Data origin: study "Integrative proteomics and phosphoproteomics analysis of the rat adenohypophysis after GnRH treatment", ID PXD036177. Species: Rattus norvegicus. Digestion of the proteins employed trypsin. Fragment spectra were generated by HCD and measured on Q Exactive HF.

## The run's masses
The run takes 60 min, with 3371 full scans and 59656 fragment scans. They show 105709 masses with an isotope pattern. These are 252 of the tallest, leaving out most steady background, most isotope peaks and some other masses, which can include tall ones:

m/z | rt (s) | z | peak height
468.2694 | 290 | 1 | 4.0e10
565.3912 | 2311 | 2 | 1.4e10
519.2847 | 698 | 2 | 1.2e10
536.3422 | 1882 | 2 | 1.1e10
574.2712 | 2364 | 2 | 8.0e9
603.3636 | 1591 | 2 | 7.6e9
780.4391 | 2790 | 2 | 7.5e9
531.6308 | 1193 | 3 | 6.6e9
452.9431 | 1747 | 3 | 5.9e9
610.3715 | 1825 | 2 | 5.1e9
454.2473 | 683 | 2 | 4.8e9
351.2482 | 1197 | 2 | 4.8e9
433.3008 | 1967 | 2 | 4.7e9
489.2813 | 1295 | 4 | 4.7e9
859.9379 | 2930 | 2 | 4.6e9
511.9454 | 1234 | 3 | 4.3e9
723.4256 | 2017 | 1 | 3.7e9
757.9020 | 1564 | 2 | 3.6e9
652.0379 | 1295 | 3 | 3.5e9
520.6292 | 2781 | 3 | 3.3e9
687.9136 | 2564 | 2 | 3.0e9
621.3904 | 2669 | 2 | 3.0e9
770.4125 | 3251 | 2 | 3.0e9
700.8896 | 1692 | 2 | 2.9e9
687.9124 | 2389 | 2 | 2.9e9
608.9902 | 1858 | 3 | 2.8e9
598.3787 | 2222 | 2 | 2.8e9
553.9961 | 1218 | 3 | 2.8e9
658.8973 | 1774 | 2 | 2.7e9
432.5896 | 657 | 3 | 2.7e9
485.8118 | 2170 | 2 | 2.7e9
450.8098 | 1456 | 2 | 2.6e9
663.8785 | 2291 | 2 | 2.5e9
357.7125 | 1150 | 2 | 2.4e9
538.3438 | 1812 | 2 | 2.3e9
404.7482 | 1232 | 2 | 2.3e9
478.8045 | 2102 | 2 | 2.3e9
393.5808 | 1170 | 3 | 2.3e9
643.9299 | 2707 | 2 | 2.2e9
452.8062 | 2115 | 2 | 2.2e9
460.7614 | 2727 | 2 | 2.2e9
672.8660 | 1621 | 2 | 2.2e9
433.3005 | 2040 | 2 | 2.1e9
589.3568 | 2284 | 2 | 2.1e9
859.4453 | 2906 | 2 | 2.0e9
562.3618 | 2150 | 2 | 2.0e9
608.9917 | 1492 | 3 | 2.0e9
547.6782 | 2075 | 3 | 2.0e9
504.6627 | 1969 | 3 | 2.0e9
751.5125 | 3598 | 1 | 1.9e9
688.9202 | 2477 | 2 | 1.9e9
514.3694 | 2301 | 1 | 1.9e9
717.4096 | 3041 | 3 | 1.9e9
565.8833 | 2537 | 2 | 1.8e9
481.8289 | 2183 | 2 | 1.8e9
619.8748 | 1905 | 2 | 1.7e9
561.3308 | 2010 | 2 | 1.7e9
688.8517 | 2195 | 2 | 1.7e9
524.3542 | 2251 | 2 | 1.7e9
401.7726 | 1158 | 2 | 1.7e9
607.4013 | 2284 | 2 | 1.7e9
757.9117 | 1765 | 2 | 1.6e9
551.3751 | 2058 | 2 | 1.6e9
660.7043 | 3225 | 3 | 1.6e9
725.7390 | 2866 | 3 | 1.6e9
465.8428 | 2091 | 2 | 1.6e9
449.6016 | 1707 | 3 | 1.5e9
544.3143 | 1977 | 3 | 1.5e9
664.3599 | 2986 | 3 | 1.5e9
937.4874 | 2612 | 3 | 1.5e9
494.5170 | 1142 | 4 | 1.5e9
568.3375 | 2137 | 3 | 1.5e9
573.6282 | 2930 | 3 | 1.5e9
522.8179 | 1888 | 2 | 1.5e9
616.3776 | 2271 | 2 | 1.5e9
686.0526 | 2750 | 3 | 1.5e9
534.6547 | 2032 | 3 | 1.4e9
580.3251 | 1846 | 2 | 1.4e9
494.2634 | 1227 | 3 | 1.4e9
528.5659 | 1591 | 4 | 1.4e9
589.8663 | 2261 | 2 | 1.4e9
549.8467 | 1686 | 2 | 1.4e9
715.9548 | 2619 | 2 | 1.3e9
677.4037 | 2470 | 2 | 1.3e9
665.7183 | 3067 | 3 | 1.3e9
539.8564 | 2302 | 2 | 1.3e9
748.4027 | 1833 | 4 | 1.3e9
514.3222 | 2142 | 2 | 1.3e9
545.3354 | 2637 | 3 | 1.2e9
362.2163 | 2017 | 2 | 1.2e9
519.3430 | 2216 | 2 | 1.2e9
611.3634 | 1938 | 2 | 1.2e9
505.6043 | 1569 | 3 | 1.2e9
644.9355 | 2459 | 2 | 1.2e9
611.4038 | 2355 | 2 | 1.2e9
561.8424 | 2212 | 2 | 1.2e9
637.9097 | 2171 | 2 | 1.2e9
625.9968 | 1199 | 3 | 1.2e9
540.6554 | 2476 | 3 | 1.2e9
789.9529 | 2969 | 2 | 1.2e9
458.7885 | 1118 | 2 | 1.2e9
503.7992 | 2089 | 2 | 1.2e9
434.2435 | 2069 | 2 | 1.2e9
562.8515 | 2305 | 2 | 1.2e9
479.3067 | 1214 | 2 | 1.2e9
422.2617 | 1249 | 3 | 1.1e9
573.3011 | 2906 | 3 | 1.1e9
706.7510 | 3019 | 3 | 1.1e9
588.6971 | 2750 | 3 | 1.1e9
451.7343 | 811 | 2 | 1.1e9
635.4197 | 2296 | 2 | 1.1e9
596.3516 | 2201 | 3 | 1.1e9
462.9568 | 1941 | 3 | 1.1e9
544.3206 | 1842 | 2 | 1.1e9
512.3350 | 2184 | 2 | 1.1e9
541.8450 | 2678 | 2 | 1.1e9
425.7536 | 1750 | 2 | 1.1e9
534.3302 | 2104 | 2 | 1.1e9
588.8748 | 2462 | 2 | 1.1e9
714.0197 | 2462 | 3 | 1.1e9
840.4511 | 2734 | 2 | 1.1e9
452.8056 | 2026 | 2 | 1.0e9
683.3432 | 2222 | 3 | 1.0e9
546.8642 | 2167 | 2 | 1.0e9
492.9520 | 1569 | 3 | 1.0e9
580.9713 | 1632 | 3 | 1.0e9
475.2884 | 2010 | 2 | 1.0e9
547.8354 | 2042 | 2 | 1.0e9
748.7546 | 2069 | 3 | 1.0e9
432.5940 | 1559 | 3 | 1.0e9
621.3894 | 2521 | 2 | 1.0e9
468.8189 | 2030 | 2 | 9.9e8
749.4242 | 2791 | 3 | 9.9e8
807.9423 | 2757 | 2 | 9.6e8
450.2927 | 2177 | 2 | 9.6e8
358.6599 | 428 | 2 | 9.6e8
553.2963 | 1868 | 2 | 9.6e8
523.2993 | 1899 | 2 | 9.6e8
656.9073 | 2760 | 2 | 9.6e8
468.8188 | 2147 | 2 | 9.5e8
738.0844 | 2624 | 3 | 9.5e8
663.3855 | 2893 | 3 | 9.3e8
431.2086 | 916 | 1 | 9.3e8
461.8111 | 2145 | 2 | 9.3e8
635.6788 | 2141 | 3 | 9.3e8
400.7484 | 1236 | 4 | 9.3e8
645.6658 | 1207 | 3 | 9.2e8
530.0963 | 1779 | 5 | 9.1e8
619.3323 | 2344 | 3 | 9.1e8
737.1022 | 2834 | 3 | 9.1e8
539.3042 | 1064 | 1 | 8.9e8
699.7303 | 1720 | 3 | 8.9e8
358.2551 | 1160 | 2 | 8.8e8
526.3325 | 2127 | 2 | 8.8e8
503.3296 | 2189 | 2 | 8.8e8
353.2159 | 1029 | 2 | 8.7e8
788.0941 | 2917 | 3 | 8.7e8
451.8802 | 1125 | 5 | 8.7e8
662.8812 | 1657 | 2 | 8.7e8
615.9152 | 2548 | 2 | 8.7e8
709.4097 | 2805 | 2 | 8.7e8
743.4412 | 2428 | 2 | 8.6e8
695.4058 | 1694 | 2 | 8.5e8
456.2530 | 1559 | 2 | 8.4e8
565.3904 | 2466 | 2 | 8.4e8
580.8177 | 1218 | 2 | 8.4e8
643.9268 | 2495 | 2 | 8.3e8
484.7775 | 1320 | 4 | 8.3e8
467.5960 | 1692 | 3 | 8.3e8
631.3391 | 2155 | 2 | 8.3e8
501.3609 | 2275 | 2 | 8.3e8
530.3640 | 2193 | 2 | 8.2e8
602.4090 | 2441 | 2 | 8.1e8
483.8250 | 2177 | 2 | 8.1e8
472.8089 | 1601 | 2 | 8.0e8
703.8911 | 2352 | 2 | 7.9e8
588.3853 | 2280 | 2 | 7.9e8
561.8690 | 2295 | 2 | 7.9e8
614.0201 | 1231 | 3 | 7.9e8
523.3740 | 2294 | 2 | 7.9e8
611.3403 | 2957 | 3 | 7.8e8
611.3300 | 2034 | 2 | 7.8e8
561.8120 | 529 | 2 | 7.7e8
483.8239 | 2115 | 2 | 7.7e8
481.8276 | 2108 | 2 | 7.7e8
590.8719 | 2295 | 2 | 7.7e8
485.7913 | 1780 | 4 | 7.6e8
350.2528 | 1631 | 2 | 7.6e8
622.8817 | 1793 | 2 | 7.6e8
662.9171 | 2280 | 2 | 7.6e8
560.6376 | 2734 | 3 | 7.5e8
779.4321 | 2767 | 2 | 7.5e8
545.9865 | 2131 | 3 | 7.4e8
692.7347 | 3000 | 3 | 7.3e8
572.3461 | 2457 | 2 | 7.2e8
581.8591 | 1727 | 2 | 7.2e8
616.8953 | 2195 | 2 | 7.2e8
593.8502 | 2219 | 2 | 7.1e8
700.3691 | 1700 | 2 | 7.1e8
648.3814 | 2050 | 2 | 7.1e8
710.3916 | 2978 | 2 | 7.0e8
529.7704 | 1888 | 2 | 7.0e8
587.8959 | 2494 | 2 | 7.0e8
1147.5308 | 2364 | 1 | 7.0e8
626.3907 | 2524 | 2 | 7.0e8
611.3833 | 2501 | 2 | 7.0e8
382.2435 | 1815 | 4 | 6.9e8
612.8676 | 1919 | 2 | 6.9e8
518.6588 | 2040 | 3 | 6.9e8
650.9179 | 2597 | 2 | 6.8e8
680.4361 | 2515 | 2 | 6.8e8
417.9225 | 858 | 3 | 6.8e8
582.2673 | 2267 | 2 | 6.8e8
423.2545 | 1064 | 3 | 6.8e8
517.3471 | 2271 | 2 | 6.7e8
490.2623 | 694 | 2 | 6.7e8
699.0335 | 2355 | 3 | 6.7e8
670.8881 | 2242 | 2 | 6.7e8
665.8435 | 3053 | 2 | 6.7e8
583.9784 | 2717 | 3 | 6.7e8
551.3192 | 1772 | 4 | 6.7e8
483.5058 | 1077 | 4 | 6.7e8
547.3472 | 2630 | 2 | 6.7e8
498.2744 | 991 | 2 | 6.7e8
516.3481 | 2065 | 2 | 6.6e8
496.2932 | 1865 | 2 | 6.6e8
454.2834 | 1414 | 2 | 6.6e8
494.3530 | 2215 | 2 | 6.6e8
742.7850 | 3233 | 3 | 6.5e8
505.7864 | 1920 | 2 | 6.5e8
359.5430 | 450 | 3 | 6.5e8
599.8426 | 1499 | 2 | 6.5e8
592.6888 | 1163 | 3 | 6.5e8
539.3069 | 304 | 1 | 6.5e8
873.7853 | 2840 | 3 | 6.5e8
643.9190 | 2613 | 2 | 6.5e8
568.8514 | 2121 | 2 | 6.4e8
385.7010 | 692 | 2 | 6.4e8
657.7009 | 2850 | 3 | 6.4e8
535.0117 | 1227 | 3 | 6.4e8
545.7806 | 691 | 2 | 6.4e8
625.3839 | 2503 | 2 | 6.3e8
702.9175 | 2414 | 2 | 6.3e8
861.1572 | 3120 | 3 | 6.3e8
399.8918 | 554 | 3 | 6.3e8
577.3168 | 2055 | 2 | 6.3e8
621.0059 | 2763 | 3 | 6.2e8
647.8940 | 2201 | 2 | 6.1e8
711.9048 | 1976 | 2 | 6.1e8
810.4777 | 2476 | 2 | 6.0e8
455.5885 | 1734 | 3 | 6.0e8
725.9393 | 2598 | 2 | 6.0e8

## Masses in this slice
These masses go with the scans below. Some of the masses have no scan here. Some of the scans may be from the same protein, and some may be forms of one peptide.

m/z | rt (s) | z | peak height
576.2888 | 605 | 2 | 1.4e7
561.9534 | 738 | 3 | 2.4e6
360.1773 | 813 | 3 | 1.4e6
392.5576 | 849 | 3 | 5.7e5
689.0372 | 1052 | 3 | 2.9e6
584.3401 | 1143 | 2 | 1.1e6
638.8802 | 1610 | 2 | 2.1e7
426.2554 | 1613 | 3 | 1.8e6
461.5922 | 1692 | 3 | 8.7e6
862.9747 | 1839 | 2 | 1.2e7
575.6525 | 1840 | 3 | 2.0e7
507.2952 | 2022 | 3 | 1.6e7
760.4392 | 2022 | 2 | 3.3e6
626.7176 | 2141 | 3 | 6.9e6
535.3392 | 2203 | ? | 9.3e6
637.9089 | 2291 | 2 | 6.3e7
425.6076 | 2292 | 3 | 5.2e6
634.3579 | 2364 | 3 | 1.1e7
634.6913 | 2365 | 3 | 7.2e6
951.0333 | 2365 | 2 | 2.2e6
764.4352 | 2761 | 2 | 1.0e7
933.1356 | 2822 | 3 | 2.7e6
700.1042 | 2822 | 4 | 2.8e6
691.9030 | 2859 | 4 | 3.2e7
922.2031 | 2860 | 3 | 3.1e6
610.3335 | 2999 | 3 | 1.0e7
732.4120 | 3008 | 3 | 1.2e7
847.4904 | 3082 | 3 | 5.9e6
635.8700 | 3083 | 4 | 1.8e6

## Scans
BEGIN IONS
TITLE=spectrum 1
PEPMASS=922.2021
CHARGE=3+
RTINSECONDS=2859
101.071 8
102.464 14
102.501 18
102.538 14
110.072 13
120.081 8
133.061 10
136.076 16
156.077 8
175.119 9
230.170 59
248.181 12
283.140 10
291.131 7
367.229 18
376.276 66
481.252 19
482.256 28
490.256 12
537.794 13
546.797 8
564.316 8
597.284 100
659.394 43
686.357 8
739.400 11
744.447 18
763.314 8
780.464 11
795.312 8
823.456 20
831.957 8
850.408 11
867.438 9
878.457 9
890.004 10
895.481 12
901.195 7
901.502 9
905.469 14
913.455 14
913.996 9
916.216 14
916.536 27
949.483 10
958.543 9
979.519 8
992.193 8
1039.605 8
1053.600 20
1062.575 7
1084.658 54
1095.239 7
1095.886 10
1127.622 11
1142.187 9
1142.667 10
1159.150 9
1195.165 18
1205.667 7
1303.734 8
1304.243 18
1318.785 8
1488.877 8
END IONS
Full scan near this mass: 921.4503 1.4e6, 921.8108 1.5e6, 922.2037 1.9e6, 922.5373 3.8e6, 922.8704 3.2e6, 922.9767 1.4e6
Labelled peaks:
110.072	imm H
230.170	intact tag
367.229	b1
376.276	y1
481.252	b7-H2O(2+)
482.256	b2
490.256	b7(2+)
537.794	b8-H2O(2+)
546.797	b8(2+)
597.284	b3
659.394	y4
780.464	y11(2+)
878.457	b6
1053.600	b16(2+)
1084.658	y17(2+)
1195.165	b19(2+)
1205.667	b9
1318.785	y8
1488.877	y10
Suggested sequence: [TMT6plex]-HDDPALTLIAGLTSNK[TMT6plex]PADK[TMT6plex]
Probability: 99%
Protein: Pyridoxal-dependent decarboxylase domain-containing protein 1 (Pdxdc1, A0A1W2Q6L1)

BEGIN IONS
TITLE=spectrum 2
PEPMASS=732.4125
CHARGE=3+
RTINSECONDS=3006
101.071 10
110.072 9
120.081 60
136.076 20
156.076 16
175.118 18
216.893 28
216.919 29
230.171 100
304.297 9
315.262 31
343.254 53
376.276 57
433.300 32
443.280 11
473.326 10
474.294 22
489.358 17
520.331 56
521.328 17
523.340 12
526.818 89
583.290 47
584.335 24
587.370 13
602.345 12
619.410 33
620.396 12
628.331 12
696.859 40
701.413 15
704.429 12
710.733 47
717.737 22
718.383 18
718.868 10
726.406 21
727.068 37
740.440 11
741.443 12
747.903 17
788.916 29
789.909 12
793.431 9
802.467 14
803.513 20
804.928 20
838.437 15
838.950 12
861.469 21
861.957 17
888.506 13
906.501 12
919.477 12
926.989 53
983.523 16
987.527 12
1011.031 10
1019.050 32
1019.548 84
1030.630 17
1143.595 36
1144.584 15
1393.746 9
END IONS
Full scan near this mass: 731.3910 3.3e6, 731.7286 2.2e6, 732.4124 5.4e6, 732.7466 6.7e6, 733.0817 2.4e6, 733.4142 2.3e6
Labelled peaks: none made
Suggested sequence: unassigned

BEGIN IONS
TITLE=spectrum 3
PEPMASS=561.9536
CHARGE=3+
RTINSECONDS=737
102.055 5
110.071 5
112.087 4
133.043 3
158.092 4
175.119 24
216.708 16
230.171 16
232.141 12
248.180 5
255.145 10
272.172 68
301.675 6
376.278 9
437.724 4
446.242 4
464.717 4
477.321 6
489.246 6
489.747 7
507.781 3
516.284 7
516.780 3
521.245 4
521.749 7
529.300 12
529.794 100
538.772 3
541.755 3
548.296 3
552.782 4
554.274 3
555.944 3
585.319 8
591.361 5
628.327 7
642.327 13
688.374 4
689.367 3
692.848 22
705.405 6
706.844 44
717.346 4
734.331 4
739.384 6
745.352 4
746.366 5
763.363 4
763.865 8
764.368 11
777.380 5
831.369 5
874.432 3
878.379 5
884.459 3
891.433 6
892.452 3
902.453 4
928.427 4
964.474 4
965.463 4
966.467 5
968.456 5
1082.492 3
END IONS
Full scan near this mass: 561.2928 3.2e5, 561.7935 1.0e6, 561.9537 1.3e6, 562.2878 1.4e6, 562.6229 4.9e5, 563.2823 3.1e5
Labelled peaks:
102.055	imm E
112.087	imm R-NH3
133.043	imm C(cam)
158.092	y1-NH3
175.119	y1
230.171	intact tag
255.145	y2-NH3
272.172	y2
301.675	b3(2+)
446.242	b2
464.717	y9(2+)
541.755	y11(2+)
555.944	precursor-H2O(3+)
585.319	b3-NH3
642.327	b11(2+)
706.844	b12(2+)
717.346	y6
739.384	b5-NH3
746.366	b13-H2O(2+)
831.369	y8
928.427	y9
1082.492	y11
Suggested sequence: [TMT6plex]-SERPGPGGGVC[Carbamidomethyl]EPR
Probability: 99%
Protein: Cytokine receptor-like factor 1 (Crlf1, D3ZIV9)

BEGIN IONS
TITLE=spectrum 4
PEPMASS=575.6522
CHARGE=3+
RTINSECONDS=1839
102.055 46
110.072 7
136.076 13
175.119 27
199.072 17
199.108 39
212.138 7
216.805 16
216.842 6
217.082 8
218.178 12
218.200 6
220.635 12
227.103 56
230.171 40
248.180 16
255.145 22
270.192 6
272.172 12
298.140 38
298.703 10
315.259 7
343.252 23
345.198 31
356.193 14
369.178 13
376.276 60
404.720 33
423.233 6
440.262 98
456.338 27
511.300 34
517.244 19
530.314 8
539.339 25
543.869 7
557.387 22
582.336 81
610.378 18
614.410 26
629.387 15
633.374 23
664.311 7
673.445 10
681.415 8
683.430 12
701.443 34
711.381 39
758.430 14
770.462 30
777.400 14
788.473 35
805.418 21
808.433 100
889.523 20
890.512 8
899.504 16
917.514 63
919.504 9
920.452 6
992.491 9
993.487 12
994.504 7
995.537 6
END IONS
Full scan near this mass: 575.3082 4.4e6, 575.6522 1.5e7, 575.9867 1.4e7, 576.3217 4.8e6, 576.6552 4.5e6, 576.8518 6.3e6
Labelled peaks:
102.055	imm E
175.119	y1
199.072	int. SE-H2O
199.108	int. EP-CO
217.082	int. SE
220.635	y4(2+)
227.103	int. EP
230.171	intact tag
255.145	y2-NH3
272.172	y2
298.140	int. PEA
315.259	a1
343.252	b1
356.193	y7(2+)
369.178	int. PEAA
404.720	y8(2+)
423.233	y4-NH3
440.262	y4
456.338	b2
511.300	y5
557.387	b3
582.336	y6
614.410	b4
673.445	a5
683.430	b5-H2O
701.443	b5
711.381	y7
770.462	b6-H2O
788.473	b6
808.433	y8
889.523	a7
899.504	b7-H2O
917.514	b7
920.452	y9-NH3
Suggested sequence: [TMT6plex]-ILTGSSEPEAAPAPR
Probability: 99%
Protein: ProSAAS (Pcsk1n, Q9QXU9)

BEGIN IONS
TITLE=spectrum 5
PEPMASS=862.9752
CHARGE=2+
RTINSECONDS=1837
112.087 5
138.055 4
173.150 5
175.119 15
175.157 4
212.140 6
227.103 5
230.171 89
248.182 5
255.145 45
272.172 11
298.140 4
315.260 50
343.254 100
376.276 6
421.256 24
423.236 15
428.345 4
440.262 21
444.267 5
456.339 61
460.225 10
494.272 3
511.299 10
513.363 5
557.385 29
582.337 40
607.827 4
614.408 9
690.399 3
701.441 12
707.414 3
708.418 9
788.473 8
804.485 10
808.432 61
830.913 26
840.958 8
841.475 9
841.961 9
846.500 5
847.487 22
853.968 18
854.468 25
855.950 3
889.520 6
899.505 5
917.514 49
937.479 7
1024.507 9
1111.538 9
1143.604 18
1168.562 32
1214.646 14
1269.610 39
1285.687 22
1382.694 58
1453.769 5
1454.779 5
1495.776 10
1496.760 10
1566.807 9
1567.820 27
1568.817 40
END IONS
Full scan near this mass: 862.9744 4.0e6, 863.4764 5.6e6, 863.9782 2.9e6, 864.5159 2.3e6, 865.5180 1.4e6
The same neutral mass as scan 4, at another charge and at about the same time. Shared peaks include scan 4's b6, b7, y1, y2, y4, y5, y6 and y8.
Labelled peaks:
112.087	imm R-NH3
175.119	y1
227.103	int. EP
230.171	intact tag
255.145	y2-NH3
272.172	y2
298.140	int. PEA
315.260	a1
343.254	b1
423.236	y4-NH3
428.345	a2
440.262	y4
456.339	b2
494.272	y5-NH3
511.299	y5
557.385	b3
582.337	y6
614.408	b4
701.441	b5
788.473	b6
808.432	y8
853.968	precursor-H2O(2+)
854.468	precursor-NH3(2+)
889.520	a7
899.505	b7-H2O
917.514	b7
937.479	y9
1024.507	y10
1111.538	y11
1143.604	b9
1168.562	y12
1214.646	b10
1269.610	y13
1285.687	b11
1382.694	y14
1453.769	b13
1454.779	b13 M+1
Suggested sequence: [TMT6plex]-ILTGSSEPEAAPAPR
Probability: 99%
Protein: ProSAAS (Pcsk1n, Q9QXU9)

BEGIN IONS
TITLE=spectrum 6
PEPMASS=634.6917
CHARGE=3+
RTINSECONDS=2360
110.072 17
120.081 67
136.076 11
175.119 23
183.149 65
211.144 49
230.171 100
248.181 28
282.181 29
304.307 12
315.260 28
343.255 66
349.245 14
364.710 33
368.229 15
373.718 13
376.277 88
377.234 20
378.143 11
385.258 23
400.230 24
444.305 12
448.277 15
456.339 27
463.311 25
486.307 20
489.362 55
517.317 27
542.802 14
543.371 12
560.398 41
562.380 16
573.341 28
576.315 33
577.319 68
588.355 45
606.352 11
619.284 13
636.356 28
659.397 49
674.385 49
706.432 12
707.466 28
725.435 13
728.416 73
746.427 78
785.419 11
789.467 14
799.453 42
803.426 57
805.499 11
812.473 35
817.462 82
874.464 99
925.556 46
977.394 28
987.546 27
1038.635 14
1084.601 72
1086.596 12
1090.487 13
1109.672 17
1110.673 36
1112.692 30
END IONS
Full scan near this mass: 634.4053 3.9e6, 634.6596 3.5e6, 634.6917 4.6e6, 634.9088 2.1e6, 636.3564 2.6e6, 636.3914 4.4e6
Labelled peaks:
175.119	y1
230.171	intact tag
282.181	int. APL
368.229	y3-NH3
385.258	y3
486.307	y4
517.317	b3
542.802	y10(2+)
573.341	y5
588.355	b4
659.397	b5
674.385	y6
728.416	b6-H2O
746.427	b6
785.419	y7-H2O
789.467	a7
799.453	b7-H2O
803.426	y7
817.462	b7
874.464	y8
987.546	y9
1084.601	y10
Suggested sequence: [TMT6plex]-SLSAASAPLAETSTPLR isolated at M+1
Probability: 98%
Protein: ProSAAS (Pcsk1n, Q9QXU9)

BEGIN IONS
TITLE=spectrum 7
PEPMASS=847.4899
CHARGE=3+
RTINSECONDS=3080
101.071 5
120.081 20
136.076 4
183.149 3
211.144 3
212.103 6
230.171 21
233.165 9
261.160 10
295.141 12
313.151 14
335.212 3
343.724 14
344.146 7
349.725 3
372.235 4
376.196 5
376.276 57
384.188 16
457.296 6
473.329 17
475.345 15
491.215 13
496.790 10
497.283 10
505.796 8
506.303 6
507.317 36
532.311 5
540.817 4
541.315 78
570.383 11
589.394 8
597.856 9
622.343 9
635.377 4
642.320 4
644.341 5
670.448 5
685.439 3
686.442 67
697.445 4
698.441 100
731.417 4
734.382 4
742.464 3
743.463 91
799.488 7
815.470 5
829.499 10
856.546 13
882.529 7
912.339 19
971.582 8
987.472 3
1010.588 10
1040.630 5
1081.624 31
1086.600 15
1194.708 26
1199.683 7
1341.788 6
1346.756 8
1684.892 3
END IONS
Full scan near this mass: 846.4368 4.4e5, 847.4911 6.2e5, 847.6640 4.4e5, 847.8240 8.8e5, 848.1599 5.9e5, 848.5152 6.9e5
Labelled peaks:
101.071	imm Q
120.081	imm F
212.103	int. PN
230.171	intact tag
233.165	int. IF-CO
261.160	int. IF
295.141	int. QPS-H2O
313.151	int. QPS
335.212	y4-NH3(2+)
343.724	y4(2+)
344.146	int. LDD
372.235	y5(2+)
376.276	y1
384.188	int. PSQA
457.296	b2
475.345	y2
491.215	int. FLDD
570.383	b3
589.394	y3
644.341	int. PSQAIF
670.448	a4
686.442	y4
698.441	b4
743.463	y5
856.546	y6
882.529	b6
971.582	y7
1010.588	b7
1081.624	b8
1086.600	y8
1194.708	b9
1199.683	y9
1341.788	b10
1346.756	y10
Suggested sequence: [TMT6plex]-LNLQPSQAIFLDDLGPNVK[TMT6plex]
Probability: 99%
Protein: Acyl-CoA dehydrogenase family, member 10 (Acad10, A0ABZ3NNP8)

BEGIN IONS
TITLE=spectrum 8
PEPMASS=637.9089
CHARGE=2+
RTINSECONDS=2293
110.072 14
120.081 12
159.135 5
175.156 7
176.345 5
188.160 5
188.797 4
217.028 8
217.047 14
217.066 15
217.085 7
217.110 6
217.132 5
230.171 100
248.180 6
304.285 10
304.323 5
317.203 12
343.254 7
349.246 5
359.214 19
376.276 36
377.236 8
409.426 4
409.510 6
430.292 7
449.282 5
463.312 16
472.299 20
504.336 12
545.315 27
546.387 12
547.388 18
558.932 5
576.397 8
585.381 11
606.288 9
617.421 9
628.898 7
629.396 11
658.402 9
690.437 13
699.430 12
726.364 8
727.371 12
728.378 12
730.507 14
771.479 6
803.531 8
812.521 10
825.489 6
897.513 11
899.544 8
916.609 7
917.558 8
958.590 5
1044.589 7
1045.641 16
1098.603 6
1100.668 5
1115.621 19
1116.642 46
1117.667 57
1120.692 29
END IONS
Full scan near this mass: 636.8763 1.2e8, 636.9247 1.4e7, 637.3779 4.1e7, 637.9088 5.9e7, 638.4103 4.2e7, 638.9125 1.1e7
Labelled peaks:
230.171	intact tag
359.214	b1
376.276	y1
463.312	y2
472.299	b2
576.397	y3
585.381	b3
628.898	precursor-H2O(2+)
629.396	precursor-NH3(2+)
690.437	y4
699.430	b4
803.531	y5
812.521	b5
899.544	b6
916.609	y6
Suggested sequence: [TMT6plex]-ELINISK[TMT6plex]
Probability: 99%
Protein: DNA-directed RNA polymerase subunit (Polr2a, D4A5A6)

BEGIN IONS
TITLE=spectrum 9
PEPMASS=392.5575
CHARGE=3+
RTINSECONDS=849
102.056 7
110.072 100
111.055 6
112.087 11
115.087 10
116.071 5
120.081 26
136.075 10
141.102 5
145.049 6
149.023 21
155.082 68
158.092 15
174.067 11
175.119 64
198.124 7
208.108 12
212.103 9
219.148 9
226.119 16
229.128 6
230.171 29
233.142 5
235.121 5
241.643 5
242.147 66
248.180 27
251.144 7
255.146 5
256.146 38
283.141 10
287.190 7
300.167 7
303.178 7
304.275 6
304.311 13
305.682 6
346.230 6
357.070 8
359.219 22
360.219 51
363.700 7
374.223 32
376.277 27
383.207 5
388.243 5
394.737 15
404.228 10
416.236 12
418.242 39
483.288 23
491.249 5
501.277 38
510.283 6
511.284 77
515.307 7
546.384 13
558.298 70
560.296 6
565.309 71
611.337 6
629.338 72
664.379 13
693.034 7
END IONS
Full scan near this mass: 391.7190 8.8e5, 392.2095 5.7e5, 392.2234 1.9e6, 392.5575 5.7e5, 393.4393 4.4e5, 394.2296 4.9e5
Labelled peaks: none made
Suggested sequence: no peptide assigned

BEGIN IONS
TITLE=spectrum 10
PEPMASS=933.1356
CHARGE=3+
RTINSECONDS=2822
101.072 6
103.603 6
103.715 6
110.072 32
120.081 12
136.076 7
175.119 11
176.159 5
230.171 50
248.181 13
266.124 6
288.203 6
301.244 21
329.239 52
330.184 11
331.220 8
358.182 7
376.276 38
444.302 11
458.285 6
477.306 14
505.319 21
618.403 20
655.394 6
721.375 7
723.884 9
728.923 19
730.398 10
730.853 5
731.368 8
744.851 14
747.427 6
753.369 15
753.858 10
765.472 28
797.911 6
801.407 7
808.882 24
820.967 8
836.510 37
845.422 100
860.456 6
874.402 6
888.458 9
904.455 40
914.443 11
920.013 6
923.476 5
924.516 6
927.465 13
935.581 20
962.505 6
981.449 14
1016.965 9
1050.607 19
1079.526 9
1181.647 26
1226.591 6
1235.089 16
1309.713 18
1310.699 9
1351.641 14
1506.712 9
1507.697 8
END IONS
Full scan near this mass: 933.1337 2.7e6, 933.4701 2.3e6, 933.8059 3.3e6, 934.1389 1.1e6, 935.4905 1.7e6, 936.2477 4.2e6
Labelled peaks:
101.072	imm Q
110.072	imm H
120.081	imm F
230.171	intact tag
266.124	int. QH
301.244	a1
329.239	b1
376.276	y1
505.319	y2
618.403	y3
723.884	y10(2+)
744.851	b11(2+)
765.472	y4
801.407	b5
808.882	b12(2+)
836.510	y5
874.402	b13(2+)
914.443	b6-H2O
927.465	precursor-NH3(3+)
935.581	y6
981.449	b15(2+)
1016.965	b16(2+)
1050.607	y7
1079.526	b7
1181.647	y8
1235.089	y19(2+)
1309.713	y9
1351.641	b10
Suggested sequence: [TMT6plex]-VPC[Carbamidomethyl]NTMFGSQHQMDVAFLEK[TMT6plex]
Probability: 99%
Protein: Pyridoxal-dependent decarboxylase domain-containing protein 1 (Pdxdc1, A0A1W2Q6L1)

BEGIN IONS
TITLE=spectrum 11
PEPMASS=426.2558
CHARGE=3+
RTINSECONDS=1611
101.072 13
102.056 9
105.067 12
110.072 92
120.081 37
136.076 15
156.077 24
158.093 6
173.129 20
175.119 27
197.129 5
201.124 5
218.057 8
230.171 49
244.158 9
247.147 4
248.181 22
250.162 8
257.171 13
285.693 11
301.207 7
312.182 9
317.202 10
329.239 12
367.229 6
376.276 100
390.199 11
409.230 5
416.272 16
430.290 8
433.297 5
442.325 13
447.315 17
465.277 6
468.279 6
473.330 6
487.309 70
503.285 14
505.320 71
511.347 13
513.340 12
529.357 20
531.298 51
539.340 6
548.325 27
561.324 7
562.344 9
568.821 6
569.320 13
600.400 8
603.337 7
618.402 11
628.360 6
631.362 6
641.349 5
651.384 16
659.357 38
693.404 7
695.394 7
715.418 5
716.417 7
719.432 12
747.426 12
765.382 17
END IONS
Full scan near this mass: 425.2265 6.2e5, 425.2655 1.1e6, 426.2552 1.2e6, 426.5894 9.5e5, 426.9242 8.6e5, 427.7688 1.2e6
Labelled peaks:
101.072	imm Q
102.056	imm E
230.171	intact tag
244.158	y2-H2O(2+)
317.202	b1
376.276	y1
416.272	b2
487.309	y2-H2O
505.320	y2
531.298	b3
618.402	y3
631.362	a4
641.349	b4-H2O
659.357	b4
Suggested sequence: [TMT6plex]-SVDQLEK[TMT6plex]
Probability: 98%
Protein: RNA cytidine acetyltransferase (Nat10, A6HNS0)

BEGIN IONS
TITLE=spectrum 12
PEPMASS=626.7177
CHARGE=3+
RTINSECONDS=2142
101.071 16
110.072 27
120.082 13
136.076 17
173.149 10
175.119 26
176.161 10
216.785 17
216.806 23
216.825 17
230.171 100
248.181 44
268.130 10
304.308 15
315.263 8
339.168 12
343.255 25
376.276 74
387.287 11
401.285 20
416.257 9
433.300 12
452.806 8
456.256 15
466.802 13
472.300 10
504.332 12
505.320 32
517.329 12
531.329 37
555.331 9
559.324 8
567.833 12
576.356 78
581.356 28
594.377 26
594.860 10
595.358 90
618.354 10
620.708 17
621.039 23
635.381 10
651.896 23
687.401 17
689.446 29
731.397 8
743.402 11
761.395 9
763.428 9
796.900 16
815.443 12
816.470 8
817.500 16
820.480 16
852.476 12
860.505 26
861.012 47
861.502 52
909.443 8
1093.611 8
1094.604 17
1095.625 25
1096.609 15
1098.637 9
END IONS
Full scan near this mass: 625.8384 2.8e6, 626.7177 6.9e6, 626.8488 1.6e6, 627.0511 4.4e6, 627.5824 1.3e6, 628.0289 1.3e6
Labelled peaks:
101.071	imm Q
230.171	intact tag
376.276	y1
401.285	b3(2+)
466.802	b4(2+)
505.320	y2
531.329	b5(2+)
559.324	y3-NH3
576.356	y3
595.358	b6(2+)
620.708	precursor-H2O(3+)
621.039	precursor-NH3(3+)
651.896	b7(2+)
689.446	y4
817.500	y5
Suggested sequence: [TMT6plex]-K[TMT6plex]LTMEQIAEK[TMT6plex]
Probability: 98%
Protein: DNA-directed RNA polymerase subunit (Polr2a, D4A5A6)

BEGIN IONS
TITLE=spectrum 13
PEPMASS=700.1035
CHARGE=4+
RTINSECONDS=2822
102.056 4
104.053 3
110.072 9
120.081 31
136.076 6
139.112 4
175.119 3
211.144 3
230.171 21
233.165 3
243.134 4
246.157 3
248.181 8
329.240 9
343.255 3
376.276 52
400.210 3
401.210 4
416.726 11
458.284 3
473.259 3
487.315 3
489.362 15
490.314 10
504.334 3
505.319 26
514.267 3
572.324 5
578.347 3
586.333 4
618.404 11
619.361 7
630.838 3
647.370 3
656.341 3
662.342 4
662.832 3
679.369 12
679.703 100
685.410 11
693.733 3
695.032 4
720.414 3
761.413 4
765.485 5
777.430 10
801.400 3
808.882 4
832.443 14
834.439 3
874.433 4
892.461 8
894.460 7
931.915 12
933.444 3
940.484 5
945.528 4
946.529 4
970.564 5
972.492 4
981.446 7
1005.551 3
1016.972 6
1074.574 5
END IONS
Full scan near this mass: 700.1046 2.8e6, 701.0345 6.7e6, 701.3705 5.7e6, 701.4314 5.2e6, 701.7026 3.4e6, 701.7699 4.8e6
Same neutral mass as scan 10, in a different charge state and at about the same time. Shared peaks include that scan's b1, b12(2+), b15(2+), b16(2+), y1, y2 and y3.
Labelled peaks:
102.056	imm E
104.053	imm M
110.072	imm H
120.081	imm F
230.171	intact tag
329.240	b1
376.276	y1
487.315	y2-H2O
505.319	y2
618.404	y3
808.882	b12(2+)
931.915	b14(2+)
981.446	b15(2+)
1016.972	b16(2+)
Suggested sequence: [TMT6plex]-VPC[Carbamidomethyl]NTMFGSQHQMDVAFLEK[TMT6plex]
Probability: 99%
Protein: Pyridoxal-dependent decarboxylase domain-containing protein 1 (Pdxdc1, A0A1W2Q6L1)

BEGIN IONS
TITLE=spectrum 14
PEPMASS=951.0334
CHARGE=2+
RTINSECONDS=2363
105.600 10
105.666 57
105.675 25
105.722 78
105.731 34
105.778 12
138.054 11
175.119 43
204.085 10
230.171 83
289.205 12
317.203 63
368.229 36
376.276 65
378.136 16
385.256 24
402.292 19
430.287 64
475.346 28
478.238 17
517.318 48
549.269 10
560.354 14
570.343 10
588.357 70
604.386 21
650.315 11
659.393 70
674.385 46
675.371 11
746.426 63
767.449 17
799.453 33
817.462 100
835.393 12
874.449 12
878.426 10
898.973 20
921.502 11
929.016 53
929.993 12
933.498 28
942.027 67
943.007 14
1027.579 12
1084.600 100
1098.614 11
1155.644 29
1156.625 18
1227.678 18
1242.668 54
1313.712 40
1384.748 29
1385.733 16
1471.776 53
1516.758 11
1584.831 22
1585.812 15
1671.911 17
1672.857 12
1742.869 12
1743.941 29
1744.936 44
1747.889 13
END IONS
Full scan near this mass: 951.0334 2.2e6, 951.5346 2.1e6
Labelled peaks:
175.119	y1
230.171	intact tag
289.205	a1
317.203	b1
368.229	y3-NH3
385.256	y3
402.292	a2
430.287	b2
517.318	b3
570.343	b4-H2O
588.357	b4
659.393	b5
674.385	y6
746.426	b6
799.453	b7-H2O
817.462	b7
942.027	precursor-H2O(2+)
1084.600	y10
1155.644	y11
1227.678	b11
1242.668	y12
1313.712	y13
1384.748	y14
1471.776	y15
Suggested sequence: [TMT6plex]-SLSAASAPLAETSTPLR
Probability: 99%
Protein: ProSAAS (Pcsk1n, Q9QXU9)

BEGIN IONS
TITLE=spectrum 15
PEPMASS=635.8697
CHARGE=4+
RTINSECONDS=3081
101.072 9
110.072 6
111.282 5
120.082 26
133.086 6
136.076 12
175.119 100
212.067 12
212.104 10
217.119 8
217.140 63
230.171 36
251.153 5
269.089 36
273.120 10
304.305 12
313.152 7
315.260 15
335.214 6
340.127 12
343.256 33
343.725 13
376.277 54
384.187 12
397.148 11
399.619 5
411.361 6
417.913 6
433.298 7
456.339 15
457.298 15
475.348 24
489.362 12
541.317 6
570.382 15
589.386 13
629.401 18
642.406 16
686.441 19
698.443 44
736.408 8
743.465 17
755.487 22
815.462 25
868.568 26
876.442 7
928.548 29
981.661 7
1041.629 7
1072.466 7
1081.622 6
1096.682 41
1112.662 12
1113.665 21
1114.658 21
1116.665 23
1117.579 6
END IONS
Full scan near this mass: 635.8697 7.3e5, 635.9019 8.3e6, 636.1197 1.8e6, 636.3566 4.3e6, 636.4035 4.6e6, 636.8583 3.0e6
Same neutral mass as scan 7, at another charge and at about the same time. Recurring here: scan 7's b4, b8, y1, y2, y3, y4, y4(2+) and y5.
Labelled peaks:
101.072	imm Q
120.082	imm F
230.171	intact tag
313.152	int. QPS
315.260	a1
335.214	y4-NH3(2+)
343.256	b1
343.725	y4(2+)
376.277	y1
384.187	int. PSQA
457.298	b2
475.348	y2
570.382	b3
589.386	y3
686.441	y4
698.443	b4
743.465	y5
1081.622	b8
Suggested sequence: [TMT6plex]-LNLQPSQAIFLDDLGPNVK[TMT6plex]
Probability: 99%
Protein: Acyl-CoA dehydrogenase family, member 10 (Acad10, A0ABZ3NNP8)
Probably co-isolated: [TMT6plex]-LLGELLLDR (2+), giving y1 175.119, b2 456.339, y5 629.401, b4 642.406, b5 755.487, y7 815.462, b6 868.568, y8 928.548, b7 981.661, b8 1096.682

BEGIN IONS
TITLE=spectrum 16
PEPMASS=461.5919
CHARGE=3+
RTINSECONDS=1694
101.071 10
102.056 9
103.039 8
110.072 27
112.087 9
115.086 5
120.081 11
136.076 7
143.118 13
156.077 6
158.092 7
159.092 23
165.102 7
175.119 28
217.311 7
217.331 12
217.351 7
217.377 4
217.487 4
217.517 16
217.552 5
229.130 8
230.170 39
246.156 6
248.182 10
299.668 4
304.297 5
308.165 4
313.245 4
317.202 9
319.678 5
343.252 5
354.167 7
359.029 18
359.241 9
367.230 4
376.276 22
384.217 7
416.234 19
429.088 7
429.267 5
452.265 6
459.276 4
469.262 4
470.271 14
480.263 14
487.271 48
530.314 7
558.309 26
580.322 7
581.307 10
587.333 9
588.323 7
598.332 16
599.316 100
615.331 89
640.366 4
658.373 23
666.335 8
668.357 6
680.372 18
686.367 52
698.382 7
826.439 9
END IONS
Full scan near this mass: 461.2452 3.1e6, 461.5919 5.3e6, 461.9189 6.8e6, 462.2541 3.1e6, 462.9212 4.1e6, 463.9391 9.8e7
Labelled peaks:
101.071	imm Q
102.056	imm E
112.087	imm R-NH3
158.092	y1-NH3
175.119	y1
229.130	y2-NH3
230.170	intact tag
246.156	y2
299.668	y5(2+)
359.241	y3
416.234	b2
452.265	y4-H2O
459.276	a3
469.262	b3-H2O
470.271	y4
487.271	b3
530.314	a4
558.309	b4
580.322	y5-H2O
581.307	y5-NH3
587.333	a5
598.332	y5
615.331	b5
658.373	a6
668.357	b6-H2O
680.372	y6-NH3
686.367	b6
Suggested sequence: [TMT6plex]-GEAAGAVQE[Dehydrated]LAR
Probability: 90%
Protein: ProSAAS (Pcsk1n, Q9QXU9)

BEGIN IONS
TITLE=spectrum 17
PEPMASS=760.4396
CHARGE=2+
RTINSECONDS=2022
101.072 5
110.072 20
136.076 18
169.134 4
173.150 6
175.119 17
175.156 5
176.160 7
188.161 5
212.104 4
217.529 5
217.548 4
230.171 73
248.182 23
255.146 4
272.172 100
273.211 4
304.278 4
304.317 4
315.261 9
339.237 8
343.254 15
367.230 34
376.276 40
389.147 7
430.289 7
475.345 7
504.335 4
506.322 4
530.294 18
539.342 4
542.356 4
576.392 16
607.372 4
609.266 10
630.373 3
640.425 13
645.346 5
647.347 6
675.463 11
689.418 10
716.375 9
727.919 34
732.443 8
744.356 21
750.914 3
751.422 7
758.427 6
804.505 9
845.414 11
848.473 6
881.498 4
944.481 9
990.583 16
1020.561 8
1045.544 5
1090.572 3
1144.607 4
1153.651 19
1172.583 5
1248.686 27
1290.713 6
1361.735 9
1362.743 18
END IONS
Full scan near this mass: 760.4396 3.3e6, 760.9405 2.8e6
Labelled peaks:
110.072	imm H
136.076	imm Y
230.171	intact tag
339.237	a1
367.230	b1
376.276	y1
475.345	y2
530.294	b2
576.392	y3
675.463	y4
716.375	b3
804.505	y5
845.414	b4
944.481	b5
990.583	y6
1045.544	b6
1144.607	b7
1153.651	y7
Suggested sequence: [TMT6plex]-HYWEVTVK[TMT6plex]
Probability: 99%
Protein: SPRY domain-containing protein 4 (Spryd4, Q4FZT8)

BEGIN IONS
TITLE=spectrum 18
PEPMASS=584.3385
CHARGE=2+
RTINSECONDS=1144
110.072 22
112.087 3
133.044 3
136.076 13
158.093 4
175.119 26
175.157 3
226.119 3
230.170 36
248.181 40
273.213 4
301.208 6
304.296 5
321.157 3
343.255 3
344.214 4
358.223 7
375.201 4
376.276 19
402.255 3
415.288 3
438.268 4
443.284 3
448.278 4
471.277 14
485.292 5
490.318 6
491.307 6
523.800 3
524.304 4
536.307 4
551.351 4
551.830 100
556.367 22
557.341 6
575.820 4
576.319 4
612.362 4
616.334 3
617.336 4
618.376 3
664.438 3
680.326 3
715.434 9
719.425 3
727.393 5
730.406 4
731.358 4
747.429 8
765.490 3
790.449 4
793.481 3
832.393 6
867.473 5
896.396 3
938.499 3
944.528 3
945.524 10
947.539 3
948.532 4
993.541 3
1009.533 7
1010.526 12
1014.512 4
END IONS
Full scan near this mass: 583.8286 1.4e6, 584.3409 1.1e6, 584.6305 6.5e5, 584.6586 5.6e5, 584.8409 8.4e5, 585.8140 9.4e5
Labelled peaks:
110.072	imm H
112.087	imm R-NH3
158.093	y1-NH3
175.119	y1
230.170	intact tag
273.213	a1
301.208	b1
375.201	y3
438.268	b2
551.351	b3
664.438	b4
730.406	y6
765.490	a5
793.481	b5
867.473	y7
Suggested sequence: [TMT6plex]-AHLLEAER
Probability: 75%
Protein: ProSAAS (Pcsk1n, Q9QXU9), if the peptide is right

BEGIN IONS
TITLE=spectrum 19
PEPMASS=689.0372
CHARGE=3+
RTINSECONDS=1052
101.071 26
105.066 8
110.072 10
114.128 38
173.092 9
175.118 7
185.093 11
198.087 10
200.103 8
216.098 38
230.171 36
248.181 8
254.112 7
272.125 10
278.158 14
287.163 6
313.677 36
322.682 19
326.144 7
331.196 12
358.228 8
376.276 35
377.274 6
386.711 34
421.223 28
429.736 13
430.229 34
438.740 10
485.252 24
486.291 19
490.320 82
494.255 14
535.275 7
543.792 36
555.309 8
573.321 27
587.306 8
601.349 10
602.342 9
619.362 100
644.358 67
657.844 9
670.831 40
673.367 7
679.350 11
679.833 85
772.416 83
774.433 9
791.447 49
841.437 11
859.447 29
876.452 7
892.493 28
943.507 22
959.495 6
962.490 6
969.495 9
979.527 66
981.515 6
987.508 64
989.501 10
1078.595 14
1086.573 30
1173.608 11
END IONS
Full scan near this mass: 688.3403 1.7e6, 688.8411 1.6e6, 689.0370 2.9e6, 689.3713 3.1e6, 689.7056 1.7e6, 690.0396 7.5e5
Labelled peaks:
101.071	imm Q
173.092	int. TA
198.087	int. QS-H2O
200.103	int. AQ
216.098	int. QS
230.171	intact tag
358.228	b1
376.276	y1
486.291	b2
490.320	y2
555.309	b3-H2O
573.321	b3
601.349	y3-H2O
619.362	y3
644.358	b4
673.367	y4-NH3
772.416	b5
791.447	y5
841.437	b6-H2O
859.447	b6
892.493	y6
969.495	b7-H2O
979.527	y7
987.508	b7
1078.595	y8
1086.573	b8
1173.608	b9
Suggested sequence: [TMT6plex]-QQSAQSQVSTTAENK[TMT6plex]
Probability: 99%
Protein: RNA cytidine acetyltransferase (Nat10, A6HNS0)

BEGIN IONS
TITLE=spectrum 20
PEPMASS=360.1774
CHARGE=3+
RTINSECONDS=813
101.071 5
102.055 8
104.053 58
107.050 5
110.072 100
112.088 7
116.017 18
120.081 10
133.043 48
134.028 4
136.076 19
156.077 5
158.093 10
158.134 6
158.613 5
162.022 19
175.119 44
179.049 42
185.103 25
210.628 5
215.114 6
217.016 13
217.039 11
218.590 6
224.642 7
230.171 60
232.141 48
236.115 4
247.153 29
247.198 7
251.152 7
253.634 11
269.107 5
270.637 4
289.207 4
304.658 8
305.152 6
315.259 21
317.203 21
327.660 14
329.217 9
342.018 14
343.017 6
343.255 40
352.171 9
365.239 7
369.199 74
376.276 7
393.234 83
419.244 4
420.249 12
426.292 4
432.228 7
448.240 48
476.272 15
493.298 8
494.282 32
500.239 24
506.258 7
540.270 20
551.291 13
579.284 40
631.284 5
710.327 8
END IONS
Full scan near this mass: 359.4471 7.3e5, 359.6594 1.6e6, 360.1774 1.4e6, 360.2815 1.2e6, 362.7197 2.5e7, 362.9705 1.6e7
Labelled peaks:
104.053	imm M
110.072	imm H
112.088	imm R-NH3
158.093	y1-NH3
175.119	y1
185.103	y3(2+)
230.171	intact tag
352.171	y3-NH3
369.199	y3
420.249	a2
448.240	b2
500.239	y4
551.291	a3
579.284	b3
631.284	y5
710.327	b4
Suggested sequence: [TMT6plex]-MSMMGHR
Probability: 80%
Protein: DNA-directed RNA polymerase subunit (Polr2a, D4A5A6), if the peptide is right

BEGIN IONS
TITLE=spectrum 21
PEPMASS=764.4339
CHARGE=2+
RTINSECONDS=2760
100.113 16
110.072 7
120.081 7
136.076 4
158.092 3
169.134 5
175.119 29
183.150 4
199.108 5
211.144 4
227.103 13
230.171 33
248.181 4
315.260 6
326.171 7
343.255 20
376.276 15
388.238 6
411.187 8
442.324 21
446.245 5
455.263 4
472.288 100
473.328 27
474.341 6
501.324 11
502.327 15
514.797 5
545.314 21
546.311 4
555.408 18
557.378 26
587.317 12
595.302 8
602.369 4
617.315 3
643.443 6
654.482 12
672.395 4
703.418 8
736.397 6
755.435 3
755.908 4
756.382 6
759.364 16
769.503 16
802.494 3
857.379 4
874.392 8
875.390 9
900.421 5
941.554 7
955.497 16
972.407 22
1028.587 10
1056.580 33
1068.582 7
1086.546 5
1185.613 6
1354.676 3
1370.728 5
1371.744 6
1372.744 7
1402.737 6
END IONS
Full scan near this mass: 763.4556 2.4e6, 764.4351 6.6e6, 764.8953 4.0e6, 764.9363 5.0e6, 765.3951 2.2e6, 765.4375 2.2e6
Labelled peaks:
158.092	y1-NH3
175.119	y1
183.150	int. PL-CO
211.144	int. PL
230.171	intact tag
315.260	a1
326.171	int. DPL
343.255	b1
442.324	b2
455.263	y4-NH3
472.288	y4
555.408	b3
587.317	y5
654.482	b4
755.435	precursor-H2O(2+)
759.364	y7
769.503	b5
874.392	y8
941.554	b7
1028.587	a8
1056.580	b8
1086.546	y10
1185.613	y11
Suggested sequence: [TMT6plex]-LVIVN[Deamidated]GDDPLSR
Probability: 99%
Protein: DNA-directed RNA polymerase subunit (Polr2a, D4A5A6)

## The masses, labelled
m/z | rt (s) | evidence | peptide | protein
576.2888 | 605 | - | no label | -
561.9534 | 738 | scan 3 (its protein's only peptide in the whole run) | [TMT6plex]-SERPGPGGGVC[Carbamidomethyl]EPR | Crlf1 (rests on one peptide)
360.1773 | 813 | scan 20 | [TMT6plex]-MSMMGHR (uncertain) | Polr2a, if the peptide is right
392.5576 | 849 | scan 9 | no label | -
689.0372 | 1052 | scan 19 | [TMT6plex]-QQSAQSQVSTTAENK[TMT6plex] | Nat10
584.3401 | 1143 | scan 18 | [TMT6plex]-AHLLEAER (uncertain) | Pcsk1n, if the peptide is right
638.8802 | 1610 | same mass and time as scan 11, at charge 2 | [TMT6plex]-SVDQLEK[TMT6plex] | Nat10
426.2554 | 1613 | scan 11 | [TMT6plex]-SVDQLEK[TMT6plex] | Nat10
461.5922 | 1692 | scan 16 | [TMT6plex]-GEAAGAVQE[Dehydrated]LAR | Pcsk1n
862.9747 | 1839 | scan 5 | [TMT6plex]-ILTGSSEPEAAPAPR | Pcsk1n
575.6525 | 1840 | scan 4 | [TMT6plex]-ILTGSSEPEAAPAPR | Pcsk1n
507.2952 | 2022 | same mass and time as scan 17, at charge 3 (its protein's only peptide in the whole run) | [TMT6plex]-HYWEVTVK[TMT6plex] | Spryd4 (rests on one peptide)
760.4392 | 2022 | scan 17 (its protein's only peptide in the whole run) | [TMT6plex]-HYWEVTVK[TMT6plex] | Spryd4 (rests on one peptide)
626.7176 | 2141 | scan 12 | [TMT6plex]-K[TMT6plex]LTMEQIAEK[TMT6plex] | Polr2a
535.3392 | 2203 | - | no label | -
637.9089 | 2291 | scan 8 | [TMT6plex]-ELINISK[TMT6plex] | Polr2a
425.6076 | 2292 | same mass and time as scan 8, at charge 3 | [TMT6plex]-ELINISK[TMT6plex] | Polr2a
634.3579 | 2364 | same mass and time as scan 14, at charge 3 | [TMT6plex]-SLSAASAPLAETSTPLR | Pcsk1n
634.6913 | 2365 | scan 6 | [TMT6plex]-SLSAASAPLAETSTPLR isolated at M+1 | Pcsk1n
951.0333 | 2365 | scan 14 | [TMT6plex]-SLSAASAPLAETSTPLR | Pcsk1n
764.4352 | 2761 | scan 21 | [TMT6plex]-LVIVN[Deamidated]GDDPLSR | Polr2a
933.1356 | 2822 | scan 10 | [TMT6plex]-VPC[Carbamidomethyl]NTMFGSQHQMDVAFLEK[TMT6plex] | Pdxdc1
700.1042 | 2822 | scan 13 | [TMT6plex]-VPC[Carbamidomethyl]NTMFGSQHQMDVAFLEK[TMT6plex] | Pdxdc1
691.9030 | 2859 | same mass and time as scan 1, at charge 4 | [TMT6plex]-HDDPALTLIAGLTSNK[TMT6plex]PADK[TMT6plex] | Pdxdc1
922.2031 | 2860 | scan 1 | [TMT6plex]-HDDPALTLIAGLTSNK[TMT6plex]PADK[TMT6plex] | Pdxdc1
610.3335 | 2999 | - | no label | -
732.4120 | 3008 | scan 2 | no label | -
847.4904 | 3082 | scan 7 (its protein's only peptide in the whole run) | [TMT6plex]-LNLQPSQAIFLDDLGPNVK[TMT6plex] | Acad10 (rests on one peptide)
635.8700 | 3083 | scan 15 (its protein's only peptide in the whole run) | [TMT6plex]-LNLQPSQAIFLDDLGPNVK[TMT6plex] | Acad10 (rests on one peptide)

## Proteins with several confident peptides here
- Scans 1, 10 and 13: 2 peptides of Pyridoxal-dependent decarboxylase domain-containing protein 1 (Pdxdc1, A0A1W2Q6L1). These scans cover residues 241-260 and 353-372 of its 820 residues.
- Scans 4, 5, 6, 14 and 16: 3 peptides of ProSAAS (Pcsk1n, Q9QXU9). These scans cover residues 42-58, 66-77 and 202-216 of its 260 residues. Scan 18 may belong here too.
- Scans 8, 12 and 21: 3 peptides of DNA-directed RNA polymerase subunit (Polr2a, D4A5A6). These scans cover residues 1020-1031, 1126-1132 and 1225-1234 of its 1970 residues. Scan 20 may belong here too.
- Scans 11 and 19: 2 peptides of RNA cytidine acetyltransferase (Nat10, A6HNS0). These scans cover residues 433-447 and 876-882 of its 1024 residues.